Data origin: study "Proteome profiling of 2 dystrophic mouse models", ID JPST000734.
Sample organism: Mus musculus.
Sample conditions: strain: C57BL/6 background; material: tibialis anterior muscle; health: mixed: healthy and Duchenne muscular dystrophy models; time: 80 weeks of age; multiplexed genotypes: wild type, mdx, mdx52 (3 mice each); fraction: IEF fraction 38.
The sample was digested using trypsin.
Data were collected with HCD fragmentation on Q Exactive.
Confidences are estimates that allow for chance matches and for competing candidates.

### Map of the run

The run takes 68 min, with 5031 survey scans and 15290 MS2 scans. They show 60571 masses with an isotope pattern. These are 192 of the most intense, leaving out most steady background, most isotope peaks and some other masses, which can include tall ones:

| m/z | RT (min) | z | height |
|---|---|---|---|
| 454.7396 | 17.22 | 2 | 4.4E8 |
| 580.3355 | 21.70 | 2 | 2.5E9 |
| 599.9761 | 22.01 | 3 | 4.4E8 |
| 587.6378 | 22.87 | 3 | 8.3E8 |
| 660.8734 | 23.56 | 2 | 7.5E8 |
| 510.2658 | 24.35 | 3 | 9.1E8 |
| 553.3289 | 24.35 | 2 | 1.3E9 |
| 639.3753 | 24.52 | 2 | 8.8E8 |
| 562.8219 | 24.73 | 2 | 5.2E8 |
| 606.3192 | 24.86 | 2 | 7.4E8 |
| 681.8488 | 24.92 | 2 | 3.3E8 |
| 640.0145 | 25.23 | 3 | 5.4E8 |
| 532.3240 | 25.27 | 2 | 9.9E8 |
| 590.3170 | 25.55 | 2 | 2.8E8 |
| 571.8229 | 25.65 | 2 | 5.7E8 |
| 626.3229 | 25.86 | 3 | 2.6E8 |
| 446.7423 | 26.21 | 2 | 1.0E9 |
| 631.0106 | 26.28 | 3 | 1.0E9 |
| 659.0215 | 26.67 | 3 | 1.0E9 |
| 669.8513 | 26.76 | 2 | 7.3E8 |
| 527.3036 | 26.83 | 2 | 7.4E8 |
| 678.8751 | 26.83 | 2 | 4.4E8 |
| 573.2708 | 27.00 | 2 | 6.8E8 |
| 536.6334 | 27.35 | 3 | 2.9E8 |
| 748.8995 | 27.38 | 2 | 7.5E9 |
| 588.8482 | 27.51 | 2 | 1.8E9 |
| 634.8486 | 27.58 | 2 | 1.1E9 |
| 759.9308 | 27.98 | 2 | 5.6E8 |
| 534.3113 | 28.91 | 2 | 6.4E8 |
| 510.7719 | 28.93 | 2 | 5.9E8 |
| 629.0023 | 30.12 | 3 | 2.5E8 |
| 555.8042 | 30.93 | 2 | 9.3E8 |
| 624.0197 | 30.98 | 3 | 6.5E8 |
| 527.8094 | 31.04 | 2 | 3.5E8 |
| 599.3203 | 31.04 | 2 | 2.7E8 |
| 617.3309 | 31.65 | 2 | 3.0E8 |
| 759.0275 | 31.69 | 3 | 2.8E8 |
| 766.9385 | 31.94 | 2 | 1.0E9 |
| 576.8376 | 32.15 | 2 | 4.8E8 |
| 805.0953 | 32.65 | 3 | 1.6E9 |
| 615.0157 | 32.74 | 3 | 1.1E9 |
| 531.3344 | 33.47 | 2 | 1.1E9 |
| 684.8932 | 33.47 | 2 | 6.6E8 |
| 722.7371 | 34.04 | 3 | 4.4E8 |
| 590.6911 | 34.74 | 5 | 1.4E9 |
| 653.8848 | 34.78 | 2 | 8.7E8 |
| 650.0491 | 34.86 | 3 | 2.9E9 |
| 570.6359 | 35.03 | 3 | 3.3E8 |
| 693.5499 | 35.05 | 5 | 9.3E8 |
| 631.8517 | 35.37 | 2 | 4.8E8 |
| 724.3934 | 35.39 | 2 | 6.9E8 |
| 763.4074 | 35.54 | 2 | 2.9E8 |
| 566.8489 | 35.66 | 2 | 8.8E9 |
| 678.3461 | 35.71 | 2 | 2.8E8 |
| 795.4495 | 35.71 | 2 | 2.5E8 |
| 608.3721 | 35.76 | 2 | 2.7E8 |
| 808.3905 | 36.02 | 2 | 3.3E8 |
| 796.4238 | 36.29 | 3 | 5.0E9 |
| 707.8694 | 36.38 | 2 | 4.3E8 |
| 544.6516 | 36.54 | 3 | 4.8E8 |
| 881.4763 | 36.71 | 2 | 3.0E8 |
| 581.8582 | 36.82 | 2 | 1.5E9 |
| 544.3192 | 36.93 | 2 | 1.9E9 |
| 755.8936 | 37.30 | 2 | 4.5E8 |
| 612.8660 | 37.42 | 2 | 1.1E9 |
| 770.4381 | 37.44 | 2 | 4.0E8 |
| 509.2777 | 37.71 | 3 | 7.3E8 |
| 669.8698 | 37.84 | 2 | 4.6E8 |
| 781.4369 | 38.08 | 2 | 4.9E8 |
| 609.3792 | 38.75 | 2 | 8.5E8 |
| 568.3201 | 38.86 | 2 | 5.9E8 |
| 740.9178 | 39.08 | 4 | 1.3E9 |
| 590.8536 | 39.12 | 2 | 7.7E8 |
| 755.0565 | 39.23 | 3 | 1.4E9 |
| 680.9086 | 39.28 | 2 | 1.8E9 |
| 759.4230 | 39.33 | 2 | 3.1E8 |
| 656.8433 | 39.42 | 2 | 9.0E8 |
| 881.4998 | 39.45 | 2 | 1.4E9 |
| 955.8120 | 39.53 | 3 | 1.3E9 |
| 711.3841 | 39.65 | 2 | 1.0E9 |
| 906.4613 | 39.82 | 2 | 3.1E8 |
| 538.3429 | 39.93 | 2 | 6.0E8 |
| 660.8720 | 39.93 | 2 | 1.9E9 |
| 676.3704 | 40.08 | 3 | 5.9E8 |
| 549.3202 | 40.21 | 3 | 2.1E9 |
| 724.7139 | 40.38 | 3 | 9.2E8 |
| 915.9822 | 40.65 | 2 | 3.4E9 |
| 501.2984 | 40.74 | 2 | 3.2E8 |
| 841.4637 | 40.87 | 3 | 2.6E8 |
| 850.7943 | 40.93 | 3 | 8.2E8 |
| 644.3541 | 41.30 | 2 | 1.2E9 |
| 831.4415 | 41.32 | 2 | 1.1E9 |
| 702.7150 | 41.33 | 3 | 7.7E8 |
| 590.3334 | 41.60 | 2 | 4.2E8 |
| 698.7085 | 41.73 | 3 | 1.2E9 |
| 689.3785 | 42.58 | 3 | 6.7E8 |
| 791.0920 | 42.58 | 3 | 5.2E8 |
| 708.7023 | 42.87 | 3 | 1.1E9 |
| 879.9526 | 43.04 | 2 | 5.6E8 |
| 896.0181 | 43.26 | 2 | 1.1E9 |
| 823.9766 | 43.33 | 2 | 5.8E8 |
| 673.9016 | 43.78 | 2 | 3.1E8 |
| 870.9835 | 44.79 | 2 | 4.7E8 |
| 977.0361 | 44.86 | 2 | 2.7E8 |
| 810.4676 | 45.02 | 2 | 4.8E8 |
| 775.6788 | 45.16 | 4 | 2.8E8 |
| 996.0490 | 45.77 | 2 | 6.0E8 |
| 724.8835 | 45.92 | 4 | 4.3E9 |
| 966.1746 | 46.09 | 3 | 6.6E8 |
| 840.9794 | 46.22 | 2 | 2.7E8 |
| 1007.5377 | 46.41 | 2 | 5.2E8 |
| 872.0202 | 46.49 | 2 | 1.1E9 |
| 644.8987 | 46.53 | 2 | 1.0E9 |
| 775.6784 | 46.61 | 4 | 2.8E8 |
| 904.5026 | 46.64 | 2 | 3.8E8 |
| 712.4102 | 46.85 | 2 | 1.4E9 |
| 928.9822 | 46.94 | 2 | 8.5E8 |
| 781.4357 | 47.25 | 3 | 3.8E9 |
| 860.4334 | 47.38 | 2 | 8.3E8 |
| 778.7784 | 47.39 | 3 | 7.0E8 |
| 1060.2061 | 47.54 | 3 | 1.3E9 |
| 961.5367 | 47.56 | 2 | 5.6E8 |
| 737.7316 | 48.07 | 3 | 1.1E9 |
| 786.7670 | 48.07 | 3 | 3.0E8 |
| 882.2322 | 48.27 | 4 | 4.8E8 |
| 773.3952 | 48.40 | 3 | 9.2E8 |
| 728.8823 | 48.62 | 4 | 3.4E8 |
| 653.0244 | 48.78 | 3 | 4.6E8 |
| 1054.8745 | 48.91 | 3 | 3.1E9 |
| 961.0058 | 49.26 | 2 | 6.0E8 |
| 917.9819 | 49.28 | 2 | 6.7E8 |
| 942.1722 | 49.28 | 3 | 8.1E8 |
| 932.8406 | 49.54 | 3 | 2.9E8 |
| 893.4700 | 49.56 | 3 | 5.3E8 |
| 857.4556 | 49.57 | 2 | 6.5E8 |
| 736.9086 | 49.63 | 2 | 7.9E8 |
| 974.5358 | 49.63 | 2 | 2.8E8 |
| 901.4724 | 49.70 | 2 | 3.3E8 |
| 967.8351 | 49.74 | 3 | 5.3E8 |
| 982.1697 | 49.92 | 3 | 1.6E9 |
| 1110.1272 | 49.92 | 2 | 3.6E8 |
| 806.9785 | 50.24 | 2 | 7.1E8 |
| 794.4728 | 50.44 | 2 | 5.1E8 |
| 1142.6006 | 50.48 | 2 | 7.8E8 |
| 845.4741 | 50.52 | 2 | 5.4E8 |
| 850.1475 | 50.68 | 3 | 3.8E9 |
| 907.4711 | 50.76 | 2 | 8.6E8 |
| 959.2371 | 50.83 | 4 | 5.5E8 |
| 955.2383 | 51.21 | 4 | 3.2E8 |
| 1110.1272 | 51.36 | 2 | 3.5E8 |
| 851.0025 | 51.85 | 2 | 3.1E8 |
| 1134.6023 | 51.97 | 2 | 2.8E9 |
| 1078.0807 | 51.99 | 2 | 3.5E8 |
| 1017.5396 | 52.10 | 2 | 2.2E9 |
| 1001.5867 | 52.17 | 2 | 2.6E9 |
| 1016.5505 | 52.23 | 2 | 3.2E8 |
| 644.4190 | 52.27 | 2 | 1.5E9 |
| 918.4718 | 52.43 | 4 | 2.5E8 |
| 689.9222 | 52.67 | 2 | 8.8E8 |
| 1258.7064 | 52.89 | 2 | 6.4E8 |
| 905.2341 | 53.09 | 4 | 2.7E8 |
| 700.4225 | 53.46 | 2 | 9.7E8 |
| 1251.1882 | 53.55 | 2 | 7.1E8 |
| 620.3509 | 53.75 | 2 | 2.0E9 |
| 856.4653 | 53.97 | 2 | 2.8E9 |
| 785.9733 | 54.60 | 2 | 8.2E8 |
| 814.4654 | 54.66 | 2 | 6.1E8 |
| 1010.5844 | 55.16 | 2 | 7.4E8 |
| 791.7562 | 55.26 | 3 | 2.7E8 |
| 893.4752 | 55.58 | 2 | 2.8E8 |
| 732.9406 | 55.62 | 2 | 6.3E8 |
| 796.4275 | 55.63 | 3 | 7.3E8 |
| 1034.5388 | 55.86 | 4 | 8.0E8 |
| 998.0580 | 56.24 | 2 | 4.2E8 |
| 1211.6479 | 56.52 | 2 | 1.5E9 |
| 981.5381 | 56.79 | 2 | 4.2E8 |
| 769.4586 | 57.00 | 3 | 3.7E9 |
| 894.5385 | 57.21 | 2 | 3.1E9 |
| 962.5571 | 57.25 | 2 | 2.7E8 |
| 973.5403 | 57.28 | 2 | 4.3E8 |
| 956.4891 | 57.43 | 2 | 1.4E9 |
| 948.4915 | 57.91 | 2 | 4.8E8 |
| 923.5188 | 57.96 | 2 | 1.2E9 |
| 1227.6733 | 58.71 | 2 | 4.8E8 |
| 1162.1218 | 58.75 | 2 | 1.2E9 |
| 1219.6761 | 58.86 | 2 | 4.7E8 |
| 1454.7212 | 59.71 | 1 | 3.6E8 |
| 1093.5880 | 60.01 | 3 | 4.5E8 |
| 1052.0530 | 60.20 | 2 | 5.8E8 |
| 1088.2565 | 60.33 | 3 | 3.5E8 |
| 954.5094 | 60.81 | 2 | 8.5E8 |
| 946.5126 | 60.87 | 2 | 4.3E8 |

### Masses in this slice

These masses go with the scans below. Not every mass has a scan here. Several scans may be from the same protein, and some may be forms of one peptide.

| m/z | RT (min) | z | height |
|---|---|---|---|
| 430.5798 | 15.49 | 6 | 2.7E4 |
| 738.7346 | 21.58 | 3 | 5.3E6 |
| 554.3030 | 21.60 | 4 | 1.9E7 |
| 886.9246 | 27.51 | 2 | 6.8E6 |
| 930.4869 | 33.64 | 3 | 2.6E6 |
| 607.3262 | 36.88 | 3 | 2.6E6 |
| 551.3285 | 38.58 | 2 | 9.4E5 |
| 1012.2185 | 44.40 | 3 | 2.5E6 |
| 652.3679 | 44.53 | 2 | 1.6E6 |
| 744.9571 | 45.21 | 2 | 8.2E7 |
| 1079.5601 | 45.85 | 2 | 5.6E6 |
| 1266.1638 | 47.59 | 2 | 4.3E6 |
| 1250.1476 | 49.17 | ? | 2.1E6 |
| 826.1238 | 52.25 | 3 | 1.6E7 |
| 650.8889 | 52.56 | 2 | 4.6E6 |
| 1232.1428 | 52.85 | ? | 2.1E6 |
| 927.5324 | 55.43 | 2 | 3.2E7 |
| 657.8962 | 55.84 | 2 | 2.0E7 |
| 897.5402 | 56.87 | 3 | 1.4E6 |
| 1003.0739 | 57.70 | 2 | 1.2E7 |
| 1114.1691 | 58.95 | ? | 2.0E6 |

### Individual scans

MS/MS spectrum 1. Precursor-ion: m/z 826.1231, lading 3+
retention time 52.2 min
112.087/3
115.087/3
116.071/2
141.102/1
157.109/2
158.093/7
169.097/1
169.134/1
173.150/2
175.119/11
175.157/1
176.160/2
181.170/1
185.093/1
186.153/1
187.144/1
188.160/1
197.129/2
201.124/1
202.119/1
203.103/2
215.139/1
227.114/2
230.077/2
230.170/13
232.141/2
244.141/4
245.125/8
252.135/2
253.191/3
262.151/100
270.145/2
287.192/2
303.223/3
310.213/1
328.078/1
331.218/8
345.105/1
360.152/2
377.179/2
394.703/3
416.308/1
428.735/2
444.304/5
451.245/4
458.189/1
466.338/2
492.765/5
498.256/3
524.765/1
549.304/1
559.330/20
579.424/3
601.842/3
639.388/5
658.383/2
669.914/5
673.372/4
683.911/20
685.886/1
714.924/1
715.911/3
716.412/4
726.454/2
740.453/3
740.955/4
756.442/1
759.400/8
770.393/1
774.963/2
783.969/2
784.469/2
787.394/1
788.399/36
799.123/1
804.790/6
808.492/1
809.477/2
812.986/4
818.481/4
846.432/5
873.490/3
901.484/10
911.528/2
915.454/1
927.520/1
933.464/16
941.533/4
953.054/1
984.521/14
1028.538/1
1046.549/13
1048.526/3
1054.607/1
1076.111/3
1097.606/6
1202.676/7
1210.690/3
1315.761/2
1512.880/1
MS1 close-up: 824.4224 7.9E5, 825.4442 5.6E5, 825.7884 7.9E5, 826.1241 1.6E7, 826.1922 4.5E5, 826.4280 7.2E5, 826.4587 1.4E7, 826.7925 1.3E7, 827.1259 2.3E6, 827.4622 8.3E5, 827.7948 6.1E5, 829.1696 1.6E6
Peak assignments: -
Top candidate: unidentified

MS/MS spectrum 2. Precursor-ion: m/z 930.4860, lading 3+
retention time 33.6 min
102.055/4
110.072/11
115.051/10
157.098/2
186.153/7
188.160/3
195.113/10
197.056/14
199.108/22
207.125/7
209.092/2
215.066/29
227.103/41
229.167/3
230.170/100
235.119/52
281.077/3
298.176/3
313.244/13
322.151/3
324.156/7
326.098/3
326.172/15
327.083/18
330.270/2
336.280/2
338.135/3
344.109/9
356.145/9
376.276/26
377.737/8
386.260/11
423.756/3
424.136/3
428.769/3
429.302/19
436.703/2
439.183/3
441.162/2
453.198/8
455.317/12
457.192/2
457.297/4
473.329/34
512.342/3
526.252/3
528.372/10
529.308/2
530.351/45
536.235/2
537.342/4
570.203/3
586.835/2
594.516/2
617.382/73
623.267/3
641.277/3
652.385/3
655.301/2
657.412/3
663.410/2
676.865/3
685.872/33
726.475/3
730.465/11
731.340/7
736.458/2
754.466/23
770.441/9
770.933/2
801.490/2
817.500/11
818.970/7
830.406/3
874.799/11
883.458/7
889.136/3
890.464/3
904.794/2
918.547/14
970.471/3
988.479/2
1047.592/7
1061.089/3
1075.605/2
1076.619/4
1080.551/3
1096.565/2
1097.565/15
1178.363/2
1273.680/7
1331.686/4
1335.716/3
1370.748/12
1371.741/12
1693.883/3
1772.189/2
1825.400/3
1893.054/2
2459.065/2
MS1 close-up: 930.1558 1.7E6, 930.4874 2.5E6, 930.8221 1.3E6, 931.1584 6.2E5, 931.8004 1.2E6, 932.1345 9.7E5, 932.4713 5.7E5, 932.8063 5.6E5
Peak assignments:
376.276: y1+ +K(+229.16)
473.329: y2+ +P
530.351: y3+ +G
617.382: y4+ +S
730.465: y5+ +I
817.500: y6+ +S
918.547: y7+ +T
1047.592: y8+ +E
1273.680: y10+ +PE
1370.748: y11+ +P
685.872: y11++
1097.565: b7+
1331.686: b9+ +PH
455.317: y2-H2O+
512.342: y3-H2O+
676.865: y11-H2O++
1080.551: b7-NH3+
322.151: internal PHS
324.156: internal PPE
326.172: internal PEV
338.135: internal EPE-H2O
356.145: internal EPE
453.198: internal PPEE
457.192: internal PEET
641.277: internal PPEETS
102.055: Imm-E
110.072: Imm-H
230.170: tag ion
1371.741: y11+ isotope
Top candidate: (+229.16)-NEPEVAK(+100.02)PHSPPEETSISGPK(+229.16) picked at isotope +1
Reliability: 0.90
Source protein: Cardiomyopathy-associated protein 5 (Cmya5, Q70KF4)

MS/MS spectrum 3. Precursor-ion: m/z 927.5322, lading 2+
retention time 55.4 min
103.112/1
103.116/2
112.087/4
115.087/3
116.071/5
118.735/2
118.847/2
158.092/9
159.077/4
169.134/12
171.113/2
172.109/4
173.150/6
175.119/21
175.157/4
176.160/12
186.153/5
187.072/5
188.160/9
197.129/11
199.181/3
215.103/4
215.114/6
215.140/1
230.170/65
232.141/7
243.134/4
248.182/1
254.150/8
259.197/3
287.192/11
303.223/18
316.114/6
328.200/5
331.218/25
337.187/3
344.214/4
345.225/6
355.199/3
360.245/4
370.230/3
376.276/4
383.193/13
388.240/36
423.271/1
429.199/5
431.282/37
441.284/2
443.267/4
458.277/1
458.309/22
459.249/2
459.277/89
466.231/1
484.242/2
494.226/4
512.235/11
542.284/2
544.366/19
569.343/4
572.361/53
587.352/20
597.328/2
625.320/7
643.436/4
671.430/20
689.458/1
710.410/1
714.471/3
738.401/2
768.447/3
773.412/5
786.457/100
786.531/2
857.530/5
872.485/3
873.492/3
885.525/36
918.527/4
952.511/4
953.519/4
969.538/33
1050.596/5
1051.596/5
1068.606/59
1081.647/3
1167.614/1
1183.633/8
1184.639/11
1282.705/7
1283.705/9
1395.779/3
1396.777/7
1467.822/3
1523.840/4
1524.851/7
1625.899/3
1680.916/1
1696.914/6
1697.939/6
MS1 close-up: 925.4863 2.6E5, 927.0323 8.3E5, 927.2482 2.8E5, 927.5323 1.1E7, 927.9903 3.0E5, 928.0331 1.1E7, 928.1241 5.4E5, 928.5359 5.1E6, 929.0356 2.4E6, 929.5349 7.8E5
Peak assignments:
175.119: y1+ +R
232.141: y2+ +G
345.225: y3+ +L
458.309: y4+ +L
587.352: y5+ +E
773.412: y7+ +GE
872.485: y8+ +V
969.538: y9+ +P
1068.606: y10+ +V
1183.633: y11+ +D
1282.705: y12+ +V
1395.779: y13+ +I
1523.840: y15+ +GA
331.218: b1+ +(+229.16)-T
388.240: b2+ +G
459.277: b3+ +A
572.361: b4+ +I
671.430: b5+ +V
786.457: b6+ +D
885.525: b7+ +V
1081.647: b9+ +PV
158.092: y1-NH3+
215.114: y2-NH3+
328.200: y3-NH3+
441.284: y4-NH3+
569.343: y5-H2O+
952.511: y9-NH3+
1050.596: y10-H2O+
370.230: b2-H2O+
768.447: b6-H2O+
303.223: a1+
360.245: a2+
431.282: a3+
544.366: a4+
643.436: a5+
857.530: a7+
918.527: parent-H2O++
159.077: internal GE-CO
169.134: internal VP-CO
171.113: internal LG
187.072: internal GE
197.129: internal VP
215.103: internal VD
215.140: internal EL-CO
243.134: internal EL
254.150: internal PVG
316.114: internal GEE
383.193: internal PVGE
429.199: internal GEEL
512.235: internal PVGEE
625.320: internal PVGEEL
112.087: Imm-R-NH3
230.170: tag ion
873.492: y8+ isotope
953.519: y9-NH3+ isotope
1051.596: y10-H2O+ isotope
1184.639: y11+ isotope
1283.705: y12+ isotope
Top candidate: (+229.16)-TGAIVDVPVGEELLGR
Reliability: 0.99
Source protein: ATP synthase F(1) complex subunit alpha, mitochondrial (Atp5f1a, Q03265)

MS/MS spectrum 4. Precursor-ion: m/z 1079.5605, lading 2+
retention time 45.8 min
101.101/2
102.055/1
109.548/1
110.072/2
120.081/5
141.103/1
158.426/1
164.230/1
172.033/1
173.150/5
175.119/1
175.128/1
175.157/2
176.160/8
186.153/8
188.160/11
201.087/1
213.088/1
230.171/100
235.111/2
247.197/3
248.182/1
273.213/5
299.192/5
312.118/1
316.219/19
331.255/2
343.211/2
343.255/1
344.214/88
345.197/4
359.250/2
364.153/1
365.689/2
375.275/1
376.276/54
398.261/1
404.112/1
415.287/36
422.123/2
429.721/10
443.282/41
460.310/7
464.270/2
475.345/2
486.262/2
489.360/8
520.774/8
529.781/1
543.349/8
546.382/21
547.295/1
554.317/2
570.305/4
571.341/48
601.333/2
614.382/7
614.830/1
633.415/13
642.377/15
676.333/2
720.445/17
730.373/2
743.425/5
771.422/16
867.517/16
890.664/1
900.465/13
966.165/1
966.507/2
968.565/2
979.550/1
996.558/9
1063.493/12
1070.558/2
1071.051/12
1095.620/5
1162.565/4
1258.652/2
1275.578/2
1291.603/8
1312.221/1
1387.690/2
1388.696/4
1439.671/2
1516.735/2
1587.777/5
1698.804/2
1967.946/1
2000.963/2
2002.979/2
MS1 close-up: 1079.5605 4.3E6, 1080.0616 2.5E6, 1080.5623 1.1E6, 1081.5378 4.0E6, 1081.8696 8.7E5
Peak assignments:
376.276: y1+ +K(+229.16)
489.360: y2+ +L
546.382: y3+ +G
633.415: y4+ +S
720.445: y5+ +S
867.517: y6+ +F
996.558: y7+ +E
1095.620: y8+ +V
1258.652: y9+ +M(+31.99)
1387.690: y10+ +E
1516.735: y11+ +E
1587.777: y12+ +A
344.214: b1+ +(+229.16)-N
443.282: b2+ +V
571.341: b3+ +Q
642.377: b4+ +A
771.422: b5+ +E
900.465: b6+ +E
1063.493: b7+ +M(+31.99)
1162.565: b8+ +V
1291.603: b9+ +E
359.250: y1-NH3+
1698.804: y13-NH3+
554.317: b3-NH3+
316.219: a1+
415.287: a2+
543.349: a3+
614.382: a4+
743.425: a5+
1070.558: parent-H2O++
1071.051: parent-NH3++
201.087: internal AE
364.153: internal EFS
404.112: internal EEM(+31.99)-H2O
422.123: internal EEM(+31.99)
102.055: Imm-E
120.081: Imm-F
230.171: tag ion
Top candidate: (+229.16)-NVQAEEM(+31.99)VEFSSGLK(+229.16)
Reliability: 0.90
Source protein: ATP synthase F(1) complex subunit alpha, mitochondrial (Atp5f1a, Q03265)

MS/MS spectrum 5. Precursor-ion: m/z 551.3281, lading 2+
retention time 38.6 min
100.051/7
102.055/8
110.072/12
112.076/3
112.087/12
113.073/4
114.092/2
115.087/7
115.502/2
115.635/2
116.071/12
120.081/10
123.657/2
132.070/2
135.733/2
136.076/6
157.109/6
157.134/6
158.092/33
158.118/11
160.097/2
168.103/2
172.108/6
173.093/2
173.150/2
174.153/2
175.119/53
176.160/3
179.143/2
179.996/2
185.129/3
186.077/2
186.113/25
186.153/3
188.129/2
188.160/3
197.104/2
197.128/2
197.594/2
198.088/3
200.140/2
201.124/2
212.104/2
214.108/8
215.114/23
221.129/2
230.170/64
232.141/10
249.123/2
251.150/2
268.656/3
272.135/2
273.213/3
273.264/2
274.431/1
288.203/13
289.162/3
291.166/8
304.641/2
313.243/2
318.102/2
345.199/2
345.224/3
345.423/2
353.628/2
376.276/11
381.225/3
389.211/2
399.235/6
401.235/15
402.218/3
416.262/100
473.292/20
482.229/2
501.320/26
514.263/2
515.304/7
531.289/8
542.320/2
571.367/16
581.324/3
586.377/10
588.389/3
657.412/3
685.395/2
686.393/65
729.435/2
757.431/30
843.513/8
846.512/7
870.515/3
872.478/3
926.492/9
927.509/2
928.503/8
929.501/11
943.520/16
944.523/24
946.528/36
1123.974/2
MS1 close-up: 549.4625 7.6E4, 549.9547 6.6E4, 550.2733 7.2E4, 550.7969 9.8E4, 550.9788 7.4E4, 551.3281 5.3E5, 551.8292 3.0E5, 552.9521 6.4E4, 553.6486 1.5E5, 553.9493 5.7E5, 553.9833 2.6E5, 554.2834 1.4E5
Peak assignments:
175.119: y1+ +R
232.141: y2+ +G
345.224: y3+ +I
416.262: y4+ +A
531.289: y5+ +D
571.367: b2+ +(+229.16)-IK(+100.02)
686.393: b3+ +D
757.431: b4+ +A
870.515: b5+ +I
157.109: y1-H2O+
158.092: y1-NH3+
215.114: y2-NH3+
399.235: y4-NH3+
514.263: y5-NH3+
729.435: a4+
542.320: parent-H2O++
112.087: Imm-R-NH3
230.170: tag ion
Top candidate: (+229.16)-IK(+100.02)DAIGR
Reliability: 0.45
Alternatives: (+229.16)-LK(+100.02)DAIGR (confidence 0.45)
Source protein: Threonine--tRNA ligase 2, cytoplasmic (Tars3, Q8BLY2) (or a close relative)

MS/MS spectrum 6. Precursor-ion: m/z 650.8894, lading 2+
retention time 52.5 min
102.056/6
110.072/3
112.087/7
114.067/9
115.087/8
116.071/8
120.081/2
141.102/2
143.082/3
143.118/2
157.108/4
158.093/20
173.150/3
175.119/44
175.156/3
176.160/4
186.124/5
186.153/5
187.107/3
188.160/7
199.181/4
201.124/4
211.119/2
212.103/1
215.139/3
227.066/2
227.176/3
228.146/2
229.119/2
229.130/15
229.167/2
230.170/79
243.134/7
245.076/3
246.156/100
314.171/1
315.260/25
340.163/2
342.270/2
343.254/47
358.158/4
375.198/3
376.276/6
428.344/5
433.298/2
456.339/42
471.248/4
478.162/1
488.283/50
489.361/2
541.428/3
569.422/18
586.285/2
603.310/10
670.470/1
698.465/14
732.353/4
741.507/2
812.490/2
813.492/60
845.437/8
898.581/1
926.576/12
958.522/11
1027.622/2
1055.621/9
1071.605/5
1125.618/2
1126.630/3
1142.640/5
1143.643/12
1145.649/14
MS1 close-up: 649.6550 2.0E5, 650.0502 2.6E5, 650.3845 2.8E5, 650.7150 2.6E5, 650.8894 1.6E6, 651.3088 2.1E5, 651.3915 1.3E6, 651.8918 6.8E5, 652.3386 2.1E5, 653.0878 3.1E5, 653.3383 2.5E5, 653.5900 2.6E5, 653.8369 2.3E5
Peak assignments:
175.119: y1+ +R
246.156: y2+ +A
375.198: y3+ +E
488.283: y4+ +L
603.310: y5+ +D
732.353: y6+ +E
845.437: y7+ +I
958.522: y8+ +L
343.254: b1+ +(+229.16)-L
456.339: b2+ +L
569.422: b3+ +I
698.465: b4+ +E
813.492: b5+ +D
926.576: b6+ +L
1055.621: b7+ +E
157.108: y1-H2O+
158.093: y1-NH3+
228.146: y2-H2O+
229.130: y2-NH3+
586.285: y5-NH3+
315.260: a1+
428.344: a2+
541.428: a3+
670.470: a4+
898.581: a6+
1027.622: a7+
199.181: internal LI-CO
201.124: internal DL-CO
215.139: internal IE-CO
227.066: internal ED-H2O
227.176: internal LI
229.119: internal DL
243.134: internal IE
245.076: internal ED
314.171: internal LEA
471.248: internal LIED
102.056: Imm-E
112.087: Imm-R-NH3
230.170: tag ion
Top candidate: (+229.16)-LLIEDLEAR
Reliability: 0.99
Source protein: NADH dehydrogenase [ubiquinone] 1 alpha subcomplex subunit 13 (Ndufa13, Q9ERS2)

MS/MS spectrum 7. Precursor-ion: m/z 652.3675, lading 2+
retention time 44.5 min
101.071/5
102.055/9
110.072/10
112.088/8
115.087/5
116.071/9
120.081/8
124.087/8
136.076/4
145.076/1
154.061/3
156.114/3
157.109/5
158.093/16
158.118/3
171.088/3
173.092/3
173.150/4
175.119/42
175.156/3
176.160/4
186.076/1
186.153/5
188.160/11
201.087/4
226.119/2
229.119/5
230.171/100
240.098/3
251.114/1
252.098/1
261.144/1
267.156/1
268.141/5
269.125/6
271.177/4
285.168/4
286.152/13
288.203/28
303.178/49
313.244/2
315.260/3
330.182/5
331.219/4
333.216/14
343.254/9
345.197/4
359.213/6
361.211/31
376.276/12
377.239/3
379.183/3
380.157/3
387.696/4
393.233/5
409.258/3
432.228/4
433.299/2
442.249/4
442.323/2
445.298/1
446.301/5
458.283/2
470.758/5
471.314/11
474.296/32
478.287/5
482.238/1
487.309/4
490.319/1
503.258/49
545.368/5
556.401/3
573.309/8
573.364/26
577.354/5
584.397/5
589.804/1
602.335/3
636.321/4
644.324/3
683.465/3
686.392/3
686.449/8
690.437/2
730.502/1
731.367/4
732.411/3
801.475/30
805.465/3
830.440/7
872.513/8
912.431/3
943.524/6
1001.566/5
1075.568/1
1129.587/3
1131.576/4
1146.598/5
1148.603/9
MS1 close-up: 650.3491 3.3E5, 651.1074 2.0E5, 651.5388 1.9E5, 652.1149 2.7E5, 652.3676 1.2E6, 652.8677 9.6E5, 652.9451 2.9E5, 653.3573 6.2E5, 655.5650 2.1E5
Peak assignments:
175.119: y1+ +R
303.178: y2+ +Q
503.258: y4+ +AE
731.367: y6+ +LD
830.440: y7+ +V
943.524: y8+ +L
361.211: b1+ +(+229.16)-M
474.296: b2+ +L
573.364: b3+ +V
686.449: b4+ +L
801.475: b5+ +D
872.513: b6+ +A
157.109: y1-H2O+
158.093: y1-NH3+
285.168: y2-H2O+
286.152: y2-NH3+
333.216: a1+
446.301: a2+
545.368: a3+
173.092: internal AE-CO
201.087: internal AE
229.119: internal LD
101.071: Imm-Q
102.055: Imm-E
112.088: Imm-R-NH3
230.171: tag ion
Top candidate: (+229.16)-MLVLDAEQR
Reliability: 0.99
Source protein: Mitogen-activated protein kinase 12 (Mapk12, O08911)

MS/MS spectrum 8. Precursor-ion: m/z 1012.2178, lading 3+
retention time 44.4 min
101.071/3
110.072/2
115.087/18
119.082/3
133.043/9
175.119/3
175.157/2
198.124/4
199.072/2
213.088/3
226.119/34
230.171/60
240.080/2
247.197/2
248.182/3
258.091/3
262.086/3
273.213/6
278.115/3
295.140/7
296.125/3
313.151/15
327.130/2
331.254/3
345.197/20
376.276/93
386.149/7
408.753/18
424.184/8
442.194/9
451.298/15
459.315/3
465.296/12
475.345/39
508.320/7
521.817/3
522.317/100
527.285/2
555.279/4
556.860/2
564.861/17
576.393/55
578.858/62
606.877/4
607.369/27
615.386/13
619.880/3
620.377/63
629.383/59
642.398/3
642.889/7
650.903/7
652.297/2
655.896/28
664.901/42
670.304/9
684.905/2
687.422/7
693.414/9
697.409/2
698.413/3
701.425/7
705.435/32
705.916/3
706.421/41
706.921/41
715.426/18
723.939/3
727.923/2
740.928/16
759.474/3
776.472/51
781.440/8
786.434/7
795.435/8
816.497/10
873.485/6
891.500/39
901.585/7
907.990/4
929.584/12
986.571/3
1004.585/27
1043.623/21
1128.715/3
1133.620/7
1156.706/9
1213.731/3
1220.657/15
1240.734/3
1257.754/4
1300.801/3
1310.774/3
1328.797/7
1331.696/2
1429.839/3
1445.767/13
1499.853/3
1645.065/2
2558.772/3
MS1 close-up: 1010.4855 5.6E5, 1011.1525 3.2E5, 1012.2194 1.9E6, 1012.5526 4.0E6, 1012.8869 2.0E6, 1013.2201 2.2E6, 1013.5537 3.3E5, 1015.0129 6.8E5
Peak assignments:
376.276: y1+ +K(+229.16)
475.345: y2+ +V
576.393: y3+ +T
705.435: y4+ +E
776.472: y5+ +A
891.500: y6+ +D
1004.585: y7+ +L
1133.620: y8+ +E
1220.657: y9+ +S
1445.767: y11+ +PQ
345.197: b1+ +(+229.16)-D
759.474: b3+ +K(+229.16)G
816.497: b4+ +G
408.753: b4++
929.584: b5+ +I
465.296: b5++
1043.623: b6+ +N
522.317: b6++
1156.706: b7+ +L
578.858: b7++
1257.754: b8+ +T
629.383: b8++
1328.797: b9+ +A
664.901: b9++
1429.839: b10+ +T
715.426: b10++
795.435: b11++ +C(+57.02)
907.990: b13++ +PQ
687.422: y4-H2O+
873.485: y6-H2O+
986.571: y7-H2O+
1331.696: y10-NH3+
1240.734: b8-NH3+
620.377: b8-H2O++
1310.774: b9-H2O+
655.896: b9-H2O++
706.421: b10-H2O++
786.434: b11-H2O++
901.585: a5+
1128.715: a7+
1300.801: a9+
198.124: internal PQ-CO
226.119: internal PQ
258.091: internal C(+57.02)P
262.086: internal TC(+57.02)
295.140: internal PQS-H2O
313.151: internal PQS
386.149: internal C(+57.02)PQ
442.194: internal PQSE
555.279: internal PQSEL
670.304: internal PQSELD
101.071: Imm-Q
133.043: Imm-C(cam)
230.171: tag ion
706.921: b10-H2O++ isotope
Top candidate: (+229.16)-DK(+229.16)GGINLTATC(+57.02)PQSELDAETVK(+229.16)
Reliability: 0.99
Source protein: Developmentally-regulated GTP-binding protein 1 (Drg1, P32233)

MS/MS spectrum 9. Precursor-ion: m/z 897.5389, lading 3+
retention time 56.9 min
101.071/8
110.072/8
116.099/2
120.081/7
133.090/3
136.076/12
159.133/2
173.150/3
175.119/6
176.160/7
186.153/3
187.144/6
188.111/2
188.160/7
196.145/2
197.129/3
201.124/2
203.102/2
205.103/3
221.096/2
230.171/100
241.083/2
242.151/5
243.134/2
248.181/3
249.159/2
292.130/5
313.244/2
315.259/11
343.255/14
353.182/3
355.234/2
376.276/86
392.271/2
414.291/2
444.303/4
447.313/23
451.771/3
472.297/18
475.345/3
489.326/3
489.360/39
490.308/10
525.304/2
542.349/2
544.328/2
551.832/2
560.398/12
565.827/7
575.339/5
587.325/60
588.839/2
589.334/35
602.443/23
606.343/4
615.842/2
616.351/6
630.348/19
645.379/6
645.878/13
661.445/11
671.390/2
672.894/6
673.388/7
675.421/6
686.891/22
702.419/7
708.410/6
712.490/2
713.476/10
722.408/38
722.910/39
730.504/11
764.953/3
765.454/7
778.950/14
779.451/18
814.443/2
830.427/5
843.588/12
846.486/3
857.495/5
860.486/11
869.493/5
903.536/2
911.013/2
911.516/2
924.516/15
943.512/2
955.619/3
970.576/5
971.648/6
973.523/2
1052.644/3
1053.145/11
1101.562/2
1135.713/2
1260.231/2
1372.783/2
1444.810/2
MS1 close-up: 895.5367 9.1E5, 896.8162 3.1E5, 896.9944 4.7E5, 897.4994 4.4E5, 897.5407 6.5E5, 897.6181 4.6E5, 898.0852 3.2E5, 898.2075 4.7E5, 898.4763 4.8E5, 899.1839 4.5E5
Peak assignments:
376.276: y1+ +K(+229.16)
489.360: y2+ +L
602.443: y3+ +L
730.504: y4+ +Q
843.588: y5+ +I
971.648: y6+ +Q
1052.644: y14++
343.255: b1+ +(+229.16)-L
472.297: b2+ +E
587.325: b3+ +N(+0.98)
565.827: b6++ +GK(+229.16)E
630.348: b7++ +E
1372.783: b8+ +L
686.891: b8++
722.408: b9++ +A
778.950: b10++ +L
860.486: b11++ +Y
924.516: b12++ +Q
712.490: y4-H2O+
713.476: y4-NH3+
315.259: a1+
444.303: a2+
242.151: internal QI
243.134: internal EL
292.130: internal YQ
355.234: internal IQL
544.328: internal GK(+229.16)E
616.351: internal K(+229.16)EE
101.071: Imm-Q
136.076: Imm-Y
230.171: tag ion
722.910: b9++ isotope
779.451: b10++ isotope
Top candidate: (+229.16)-LEN(+0.98)GK(+229.16)EELALYQIQLLK(+229.16)
Reliability: 0.99
Source protein: Bifunctional coenzyme A synthase (Coasy, Q9DBL7)

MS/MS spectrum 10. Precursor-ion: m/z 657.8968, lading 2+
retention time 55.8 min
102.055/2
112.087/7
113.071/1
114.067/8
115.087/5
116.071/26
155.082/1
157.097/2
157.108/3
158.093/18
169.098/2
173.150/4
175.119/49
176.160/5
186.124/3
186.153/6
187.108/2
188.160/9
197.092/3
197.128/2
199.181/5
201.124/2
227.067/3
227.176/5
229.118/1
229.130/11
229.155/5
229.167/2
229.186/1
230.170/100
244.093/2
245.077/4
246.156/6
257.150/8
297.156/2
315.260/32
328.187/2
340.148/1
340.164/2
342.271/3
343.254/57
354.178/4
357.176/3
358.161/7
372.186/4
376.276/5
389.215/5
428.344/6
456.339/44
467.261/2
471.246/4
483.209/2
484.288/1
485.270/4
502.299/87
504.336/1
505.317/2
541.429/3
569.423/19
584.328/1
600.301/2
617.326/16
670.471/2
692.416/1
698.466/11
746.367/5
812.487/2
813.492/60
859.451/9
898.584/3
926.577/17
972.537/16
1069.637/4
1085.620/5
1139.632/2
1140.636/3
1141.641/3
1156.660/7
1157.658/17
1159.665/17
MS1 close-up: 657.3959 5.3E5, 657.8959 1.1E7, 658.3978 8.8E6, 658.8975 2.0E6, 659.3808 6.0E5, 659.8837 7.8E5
Against scan 6, the neutral mass is about 14.01 Da heavier. Recurring here: that scan's b1+, b2+, b3+, b4+, b5+, b6+, y1+ and y2+. Shifted by that mass: that scan's b7+ to 1069.637, y3+ to 389.215, y4+ to 502.299, y5+ to 617.326, y6+ to 746.367.
Peak assignments:
175.119: y1+ +R
246.156: y2+ +A
389.215: y3+ +E(+14.02)
502.299: y4+ +L
617.326: y5+ +D
746.367: y6+ +E
859.451: y7+ +I
972.537: y8+ +L
343.254: b1+ +(+229.16)-L
456.339: b2+ +L
569.423: b3+ +I
698.466: b4+ +E
813.492: b5+ +D
926.577: b6+ +L
1069.637: b7+ +E(+14.02)
157.108: y1-H2O+
158.093: y1-NH3+
229.130: y2-NH3+
372.186: y3-NH3+
484.288: y4-H2O+
485.270: y4-NH3+
600.301: y5-NH3+
315.260: a1+
428.344: a2+
541.429: a3+
670.471: a4+
898.584: a6+
199.181: internal LI-CO
201.124: internal DL-CO
227.067: internal ED-H2O
227.176: internal LI
229.118: internal DL
229.155: internal LE(+14.02)-CO
245.077: internal ED
257.150: internal LE(+14.02)
328.187: internal LE(+14.02)A
340.148: internal IED-H2O
358.161: internal IED
471.246: internal LIED
102.055: Imm-E
112.087: Imm-R-NH3
230.170: tag ion
Top candidate: (+229.16)-LLIEDLE(+14.02)AR
Reliability: 0.90
Source protein: NADH dehydrogenase [ubiquinone] 1 alpha subcomplex subunit 13 (Ndufa13, Q9ERS2)

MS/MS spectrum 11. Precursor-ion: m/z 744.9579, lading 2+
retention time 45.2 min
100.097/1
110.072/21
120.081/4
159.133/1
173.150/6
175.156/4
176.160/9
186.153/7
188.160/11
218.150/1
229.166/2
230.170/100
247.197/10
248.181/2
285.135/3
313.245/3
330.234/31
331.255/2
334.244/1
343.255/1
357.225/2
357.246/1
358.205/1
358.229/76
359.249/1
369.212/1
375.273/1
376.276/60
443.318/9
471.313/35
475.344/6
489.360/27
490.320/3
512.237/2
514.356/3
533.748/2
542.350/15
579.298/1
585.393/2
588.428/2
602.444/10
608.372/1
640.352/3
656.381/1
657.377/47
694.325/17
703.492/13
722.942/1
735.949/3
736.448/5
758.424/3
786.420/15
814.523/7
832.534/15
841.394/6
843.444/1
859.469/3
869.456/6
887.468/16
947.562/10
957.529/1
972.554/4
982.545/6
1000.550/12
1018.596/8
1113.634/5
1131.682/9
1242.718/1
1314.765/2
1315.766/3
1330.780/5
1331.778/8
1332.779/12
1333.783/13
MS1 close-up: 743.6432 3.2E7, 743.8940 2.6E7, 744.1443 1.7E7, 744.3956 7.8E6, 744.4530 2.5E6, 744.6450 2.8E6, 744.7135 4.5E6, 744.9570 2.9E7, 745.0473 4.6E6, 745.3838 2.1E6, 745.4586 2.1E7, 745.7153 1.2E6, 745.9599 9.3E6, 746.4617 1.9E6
Peak assignments:
376.276: y1+ +K(+229.16)
489.360: y2+ +L
602.444: y3+ +L
703.492: y4+ +T
832.534: y5+ +E
947.562: y6+ +D
1018.596: y7+ +A
1131.682: y8+ +L
358.229: b1+ +(+229.16)-Q
471.313: b2+ +L
542.350: b3+ +A
657.377: b4+ +D
786.420: b5+ +E
887.468: b6+ +T
1000.550: b7+ +L
1113.634: b8+ +L
359.249: y1-NH3+
814.523: y5-H2O+
640.352: b4-NH3+
869.456: b6-H2O+
982.545: b7-H2O+
330.234: a1+
443.318: a2+
514.356: a3+
758.424: a5+
859.469: a6+
972.554: a7+
735.949: parent-H2O++
736.448: parent-NH3++
230.170: tag ion
Top candidate: (+229.16)-QLADETLLK(+229.16)
Reliability: 0.99
Source protein: Lamin-B1 (Lmnb1, P14733)

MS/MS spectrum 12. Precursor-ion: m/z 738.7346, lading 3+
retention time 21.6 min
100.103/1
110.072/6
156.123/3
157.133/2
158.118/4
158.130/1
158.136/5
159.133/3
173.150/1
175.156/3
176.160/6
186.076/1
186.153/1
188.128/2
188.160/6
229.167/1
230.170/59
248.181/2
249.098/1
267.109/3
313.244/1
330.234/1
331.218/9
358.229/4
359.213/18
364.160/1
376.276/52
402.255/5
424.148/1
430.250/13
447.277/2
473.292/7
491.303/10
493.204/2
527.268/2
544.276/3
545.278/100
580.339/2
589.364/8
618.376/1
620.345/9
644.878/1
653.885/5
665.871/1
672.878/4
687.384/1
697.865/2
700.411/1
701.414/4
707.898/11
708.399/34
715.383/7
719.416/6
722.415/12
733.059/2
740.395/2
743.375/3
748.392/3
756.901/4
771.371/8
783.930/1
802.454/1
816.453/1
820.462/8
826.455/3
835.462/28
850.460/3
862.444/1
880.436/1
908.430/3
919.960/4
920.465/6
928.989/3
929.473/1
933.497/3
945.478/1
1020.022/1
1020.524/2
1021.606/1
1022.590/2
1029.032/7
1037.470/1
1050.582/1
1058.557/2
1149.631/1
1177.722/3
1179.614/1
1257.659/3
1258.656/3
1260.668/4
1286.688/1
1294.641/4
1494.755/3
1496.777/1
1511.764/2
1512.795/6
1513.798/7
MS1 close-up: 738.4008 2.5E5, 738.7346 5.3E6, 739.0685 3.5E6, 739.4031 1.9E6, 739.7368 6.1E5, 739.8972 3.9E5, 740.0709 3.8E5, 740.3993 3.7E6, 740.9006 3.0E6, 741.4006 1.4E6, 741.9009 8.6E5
Peak assignments:
376.276: y1+ +K(+229.16)
491.303: y2+ +D
620.345: y3+ +E
719.416: y4+ +V
820.462: y5+ +T
1177.722: y6+ +K(+229.16)
589.364: y6++
653.885: y7++ +E
722.415: y8++ +H
835.462: y10++ +PE
359.213: b1+ +(+229.16)-E
430.250: b2+ +A
545.278: b3+ +D
771.371: b5+ +PE
908.430: b6+ +H
1037.470: b7+ +E
697.865: b8++ +K(+229.16)
748.392: b9++ +T
862.444: b11++ +VE
919.960: b12++ +D
473.292: y2-H2O+
802.454: y5-H2O+
644.878: y7-H2O++
826.455: y10-H2O++
527.268: b3-H2O+
331.218: a1+
402.255: a2+
743.375: a5+
880.436: a6+
733.059: parent-NH3+++
249.098: internal EH-H2O
267.109: internal EH
364.160: internal PEH
493.204: internal PEHE
850.460: internal PEHEK(+229.16)
110.072: Imm-H
230.170: tag ion
920.465: b12++ isotope
Top candidate: (+229.16)-EADPEHEK(+229.16)TVEDK(+229.16)
Reliability: 0.99
Source protein: Calpastatin (Cast, P51125)

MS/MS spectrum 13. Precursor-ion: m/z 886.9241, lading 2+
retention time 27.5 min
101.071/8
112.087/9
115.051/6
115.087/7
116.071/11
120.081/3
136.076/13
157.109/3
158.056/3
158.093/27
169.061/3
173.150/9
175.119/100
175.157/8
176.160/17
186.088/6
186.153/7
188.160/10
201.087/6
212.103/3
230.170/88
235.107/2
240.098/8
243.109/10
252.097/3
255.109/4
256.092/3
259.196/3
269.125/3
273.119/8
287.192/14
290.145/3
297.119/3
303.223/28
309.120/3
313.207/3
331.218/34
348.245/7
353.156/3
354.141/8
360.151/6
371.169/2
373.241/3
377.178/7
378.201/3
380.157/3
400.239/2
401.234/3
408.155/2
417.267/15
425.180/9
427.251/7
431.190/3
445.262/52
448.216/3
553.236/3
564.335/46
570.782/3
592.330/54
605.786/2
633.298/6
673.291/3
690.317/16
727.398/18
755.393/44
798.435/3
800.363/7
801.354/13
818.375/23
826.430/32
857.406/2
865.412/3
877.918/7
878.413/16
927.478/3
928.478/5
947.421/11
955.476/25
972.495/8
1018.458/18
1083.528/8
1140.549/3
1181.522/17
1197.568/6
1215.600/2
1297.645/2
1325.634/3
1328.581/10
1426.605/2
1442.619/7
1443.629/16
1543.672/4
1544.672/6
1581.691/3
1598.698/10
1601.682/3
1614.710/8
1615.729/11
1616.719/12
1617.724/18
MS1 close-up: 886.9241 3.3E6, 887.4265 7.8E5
Peak assignments:
175.119: y1+ +R
290.145: y2+ +D
377.178: y3+ +S
448.216: y4+ +A
633.298: y6+ +GQ
690.317: y7+ +G
818.375: y8+ +Q
947.421: y9+ +E
1018.458: y10+ +A
1181.522: y11+ +Y
1328.581: y12+ +F
1442.619: y13+ +N
331.218: b1+ +(+229.16)-T
445.262: b2+ +N
592.330: b3+ +F
755.393: b4+ +Y
826.430: b5+ +A
955.476: b6+ +E
1083.528: b7+ +Q
1140.549: b8+ +G
1197.568: b9+ +G
1325.634: b10+ +Q
157.109: y1-H2O+
158.093: y1-NH3+
273.119: y2-NH3+
360.151: y3-NH3+
431.190: y4-NH3+
673.291: y7-NH3+
800.363: y8-H2O+
801.354: y8-NH3+
427.251: b2-H2O+
1581.691: b13-NH3+
303.223: a1+
417.267: a2+
564.335: a3+
727.398: a4+
798.435: a5+
927.478: a6+
1297.645: a10+
877.918: parent-H2O++
878.413: parent-NH3++
115.051: internal GG
186.088: internal QG
201.087: internal AE
235.107: internal YA
243.109: internal QGG
371.169: internal QGGQ
425.180: internal NFY
101.071: Imm-Q
112.087: Imm-R-NH3
120.081: Imm-F
136.076: Imm-Y
230.170: tag ion
Top candidate: (+229.16)-TNFYAEQGGQASDR
Reliability: 0.99
Source protein: Alanine--tRNA ligase, mitochondrial (Aars2, Q14CH7)

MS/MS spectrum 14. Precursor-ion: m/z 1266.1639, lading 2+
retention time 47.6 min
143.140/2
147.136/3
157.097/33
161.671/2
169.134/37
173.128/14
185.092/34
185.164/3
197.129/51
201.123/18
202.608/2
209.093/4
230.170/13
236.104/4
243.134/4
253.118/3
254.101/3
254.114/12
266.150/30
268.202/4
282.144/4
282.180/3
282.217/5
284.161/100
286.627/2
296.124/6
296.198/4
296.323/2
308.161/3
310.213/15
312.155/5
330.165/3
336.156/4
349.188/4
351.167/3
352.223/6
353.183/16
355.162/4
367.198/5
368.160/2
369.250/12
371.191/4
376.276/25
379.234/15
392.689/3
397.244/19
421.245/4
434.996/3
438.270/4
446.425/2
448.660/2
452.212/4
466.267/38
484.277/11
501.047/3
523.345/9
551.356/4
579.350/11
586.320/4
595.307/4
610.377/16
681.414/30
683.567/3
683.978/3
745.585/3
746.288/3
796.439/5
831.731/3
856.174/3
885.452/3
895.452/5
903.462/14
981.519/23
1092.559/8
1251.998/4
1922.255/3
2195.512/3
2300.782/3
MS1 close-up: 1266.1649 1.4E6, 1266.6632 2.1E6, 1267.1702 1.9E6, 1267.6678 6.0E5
Peak assignments:
376.276: y1+ +K(+229.16)
523.345: y2+ +F
610.377: y3+ +S
681.414: y4+ +A
796.439: y5+ +D
981.519: y7+ +GQ
903.462: y15++
185.092: b2+ +SP
284.161: b3+ +V
397.244: b4+ +I
484.277: b5+ +S
1092.559: y8-NH3+
266.150: b3-H2O+
379.234: b4-H2O+
466.267: b5-H2O+
579.350: b6-H2O+
157.097: a2+
369.250: a4+
169.134: internal PV-CO
173.128: internal IS-CO
197.129: internal PV
201.123: internal IS
243.134: internal IE
282.144: internal PPS
310.213: internal PVI
312.155: internal SIE-H2O
330.165: internal SIE
230.170: tag ion
Top candidate: SPVISIEPPSSTVQQGQDASFK(+229.16)
Reliability: 0.99
Source protein: Basement membrane-specific heparan sulfate proteoglycan core protein (Hspg2, Q05793)

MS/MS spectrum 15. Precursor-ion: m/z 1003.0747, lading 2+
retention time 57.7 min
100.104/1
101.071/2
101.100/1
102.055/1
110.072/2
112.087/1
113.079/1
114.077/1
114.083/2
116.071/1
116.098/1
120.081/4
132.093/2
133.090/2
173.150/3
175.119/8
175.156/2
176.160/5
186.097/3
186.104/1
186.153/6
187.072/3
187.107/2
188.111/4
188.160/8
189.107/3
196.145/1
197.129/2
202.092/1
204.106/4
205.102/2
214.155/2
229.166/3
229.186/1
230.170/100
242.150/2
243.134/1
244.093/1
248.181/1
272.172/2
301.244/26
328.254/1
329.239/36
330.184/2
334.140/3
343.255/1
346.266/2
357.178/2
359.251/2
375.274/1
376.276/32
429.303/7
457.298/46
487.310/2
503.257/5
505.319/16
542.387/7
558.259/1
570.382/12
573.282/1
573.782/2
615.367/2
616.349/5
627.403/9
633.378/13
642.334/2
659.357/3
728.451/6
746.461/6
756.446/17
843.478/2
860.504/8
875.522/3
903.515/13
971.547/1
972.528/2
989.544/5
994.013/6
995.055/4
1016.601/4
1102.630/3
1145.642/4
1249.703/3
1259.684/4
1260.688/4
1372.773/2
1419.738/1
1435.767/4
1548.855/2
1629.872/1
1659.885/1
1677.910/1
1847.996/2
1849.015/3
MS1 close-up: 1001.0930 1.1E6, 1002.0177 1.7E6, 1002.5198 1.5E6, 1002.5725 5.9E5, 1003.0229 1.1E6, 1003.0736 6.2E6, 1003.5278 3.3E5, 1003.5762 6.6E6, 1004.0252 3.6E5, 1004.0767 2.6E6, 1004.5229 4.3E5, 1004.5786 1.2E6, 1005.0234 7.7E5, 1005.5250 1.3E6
Peak assignments:
376.276: y1+ +K(+229.16)
505.319: y2+ +E
633.378: y3+ +Q
746.461: y4+ +L
860.504: y5+ +N
989.544: y6+ +E
1102.630: y7+ +L
1249.703: y8+ +F
1435.767: y10+ +GE
1548.855: y11+ +L
329.239: b1+ +(+229.16)-V
457.298: b2+ +Q
570.382: b3+ +L
627.403: b4+ +G
756.446: b5+ +E
903.515: b6+ +F
1016.601: b7+ +L
1145.642: b8+ +E
1259.684: b9+ +N
1372.773: b10+ +L
1629.872: b12+ +QE
359.251: y1-NH3+
487.310: y2-H2O+
615.367: y3-H2O+
616.349: y3-NH3+
728.451: y4-H2O+
843.478: y5-NH3+
972.528: y6-NH3+
1659.885: y12-NH3+
301.244: a1+
429.303: a2+
542.387: a3+
875.522: a6+
187.072: internal GE
214.155: internal QL-CO
242.150: internal QL
243.134: internal LE
244.093: internal EN
334.140: internal GEF
357.178: internal LEN
101.071: Imm-Q
102.055: Imm-E
120.081: Imm-F
230.170: tag ion
1260.688: b9+ isotope
Top candidate: (+229.16)-VQLGEFLENLQEK(+229.16)
Reliability: 0.99
Source protein: Cardiomyopathy-associated protein 5 (Cmya5, Q70KF4)

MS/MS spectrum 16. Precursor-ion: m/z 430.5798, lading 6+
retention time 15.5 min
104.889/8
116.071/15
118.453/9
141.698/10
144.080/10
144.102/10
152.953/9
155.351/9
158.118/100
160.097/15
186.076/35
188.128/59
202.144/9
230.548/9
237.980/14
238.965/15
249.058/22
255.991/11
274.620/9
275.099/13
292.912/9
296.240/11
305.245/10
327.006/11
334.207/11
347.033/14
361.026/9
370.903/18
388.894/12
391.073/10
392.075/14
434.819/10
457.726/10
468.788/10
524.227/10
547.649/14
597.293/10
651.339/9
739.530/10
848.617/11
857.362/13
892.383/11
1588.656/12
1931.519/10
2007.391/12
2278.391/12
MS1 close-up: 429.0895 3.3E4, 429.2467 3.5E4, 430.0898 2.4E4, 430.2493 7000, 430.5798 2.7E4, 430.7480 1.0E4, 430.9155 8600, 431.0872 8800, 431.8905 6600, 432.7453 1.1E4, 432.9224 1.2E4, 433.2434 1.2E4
Peak assignments: -
Top candidate: not identified

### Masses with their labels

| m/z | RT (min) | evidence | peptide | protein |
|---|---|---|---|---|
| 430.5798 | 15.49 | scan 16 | unknown | - |
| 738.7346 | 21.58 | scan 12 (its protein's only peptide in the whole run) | (+229.16)-EADPEHEK(+229.16)TVEDK(+229.16) | Cast (rests on one peptide) |
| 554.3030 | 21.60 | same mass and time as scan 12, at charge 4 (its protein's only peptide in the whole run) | (+229.16)-EADPEHEK(+229.16)TVEDK(+229.16) | Cast (rests on one peptide) |
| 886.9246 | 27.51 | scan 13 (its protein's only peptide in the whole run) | (+229.16)-TNFYAEQGGQASDR | Aars2 (rests on one peptide) |
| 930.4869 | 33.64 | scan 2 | (+229.16)-NEPEVAK(+100.02)PHSPPEETSISGPK(+229.16) picked at isotope +1 | Cmya5 |
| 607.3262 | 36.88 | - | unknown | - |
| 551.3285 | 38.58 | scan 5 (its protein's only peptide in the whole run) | (+229.16)-IK(+100.02)DAIGR (I or L uncertain) | Tars3 (or a close relative) (rests on one peptide) |
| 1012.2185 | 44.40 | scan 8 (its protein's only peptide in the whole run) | (+229.16)-DK(+229.16)GGINLTATC(+57.02)PQSELDAETVK(+229.16) | Drg1 (rests on one peptide) |
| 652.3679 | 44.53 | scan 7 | (+229.16)-MLVLDAEQR | Mapk12 |
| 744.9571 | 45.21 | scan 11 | (+229.16)-QLADETLLK(+229.16) | Lmnb1 |
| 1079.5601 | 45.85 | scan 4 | (+229.16)-NVQAEEM(+31.99)VEFSSGLK(+229.16) | Atp5f1a |
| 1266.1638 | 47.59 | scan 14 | SPVISIEPPSSTVQQGQDASFK(+229.16) | Hspg2 |
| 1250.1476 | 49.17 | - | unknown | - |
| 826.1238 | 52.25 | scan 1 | unknown | - |
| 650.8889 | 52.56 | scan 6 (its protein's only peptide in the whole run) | (+229.16)-LLIEDLEAR | Ndufa13 (rests on one peptide) |
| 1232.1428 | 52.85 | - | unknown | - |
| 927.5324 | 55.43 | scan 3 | (+229.16)-TGAIVDVPVGEELLGR | Atp5f1a |
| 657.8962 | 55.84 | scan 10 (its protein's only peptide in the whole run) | (+229.16)-LLIEDLE(+14.02)AR | Ndufa13 (rests on one peptide) |
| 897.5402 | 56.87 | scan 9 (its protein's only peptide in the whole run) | (+229.16)-LEN(+0.98)GK(+229.16)EELALYQIQLLK(+229.16) | Coasy (rests on one peptide) |
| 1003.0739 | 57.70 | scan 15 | (+229.16)-VQLGEFLENLQEK(+229.16) | Cmya5 |
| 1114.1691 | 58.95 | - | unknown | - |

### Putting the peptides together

- Scans 2 and 15: 2 peptides of Cardiomyopathy-associated protein 5 (Cmya5, Q70KF4). These scans cover residues 1449-1469 and 3217-3229 of its 3739 residues.
- Scans 3 and 4: 2 peptides of ATP synthase F(1) complex subunit alpha, mitochondrial (Atp5f1a, Q03265). These scans cover residues 89-103 and 134-149 of its 553 residues.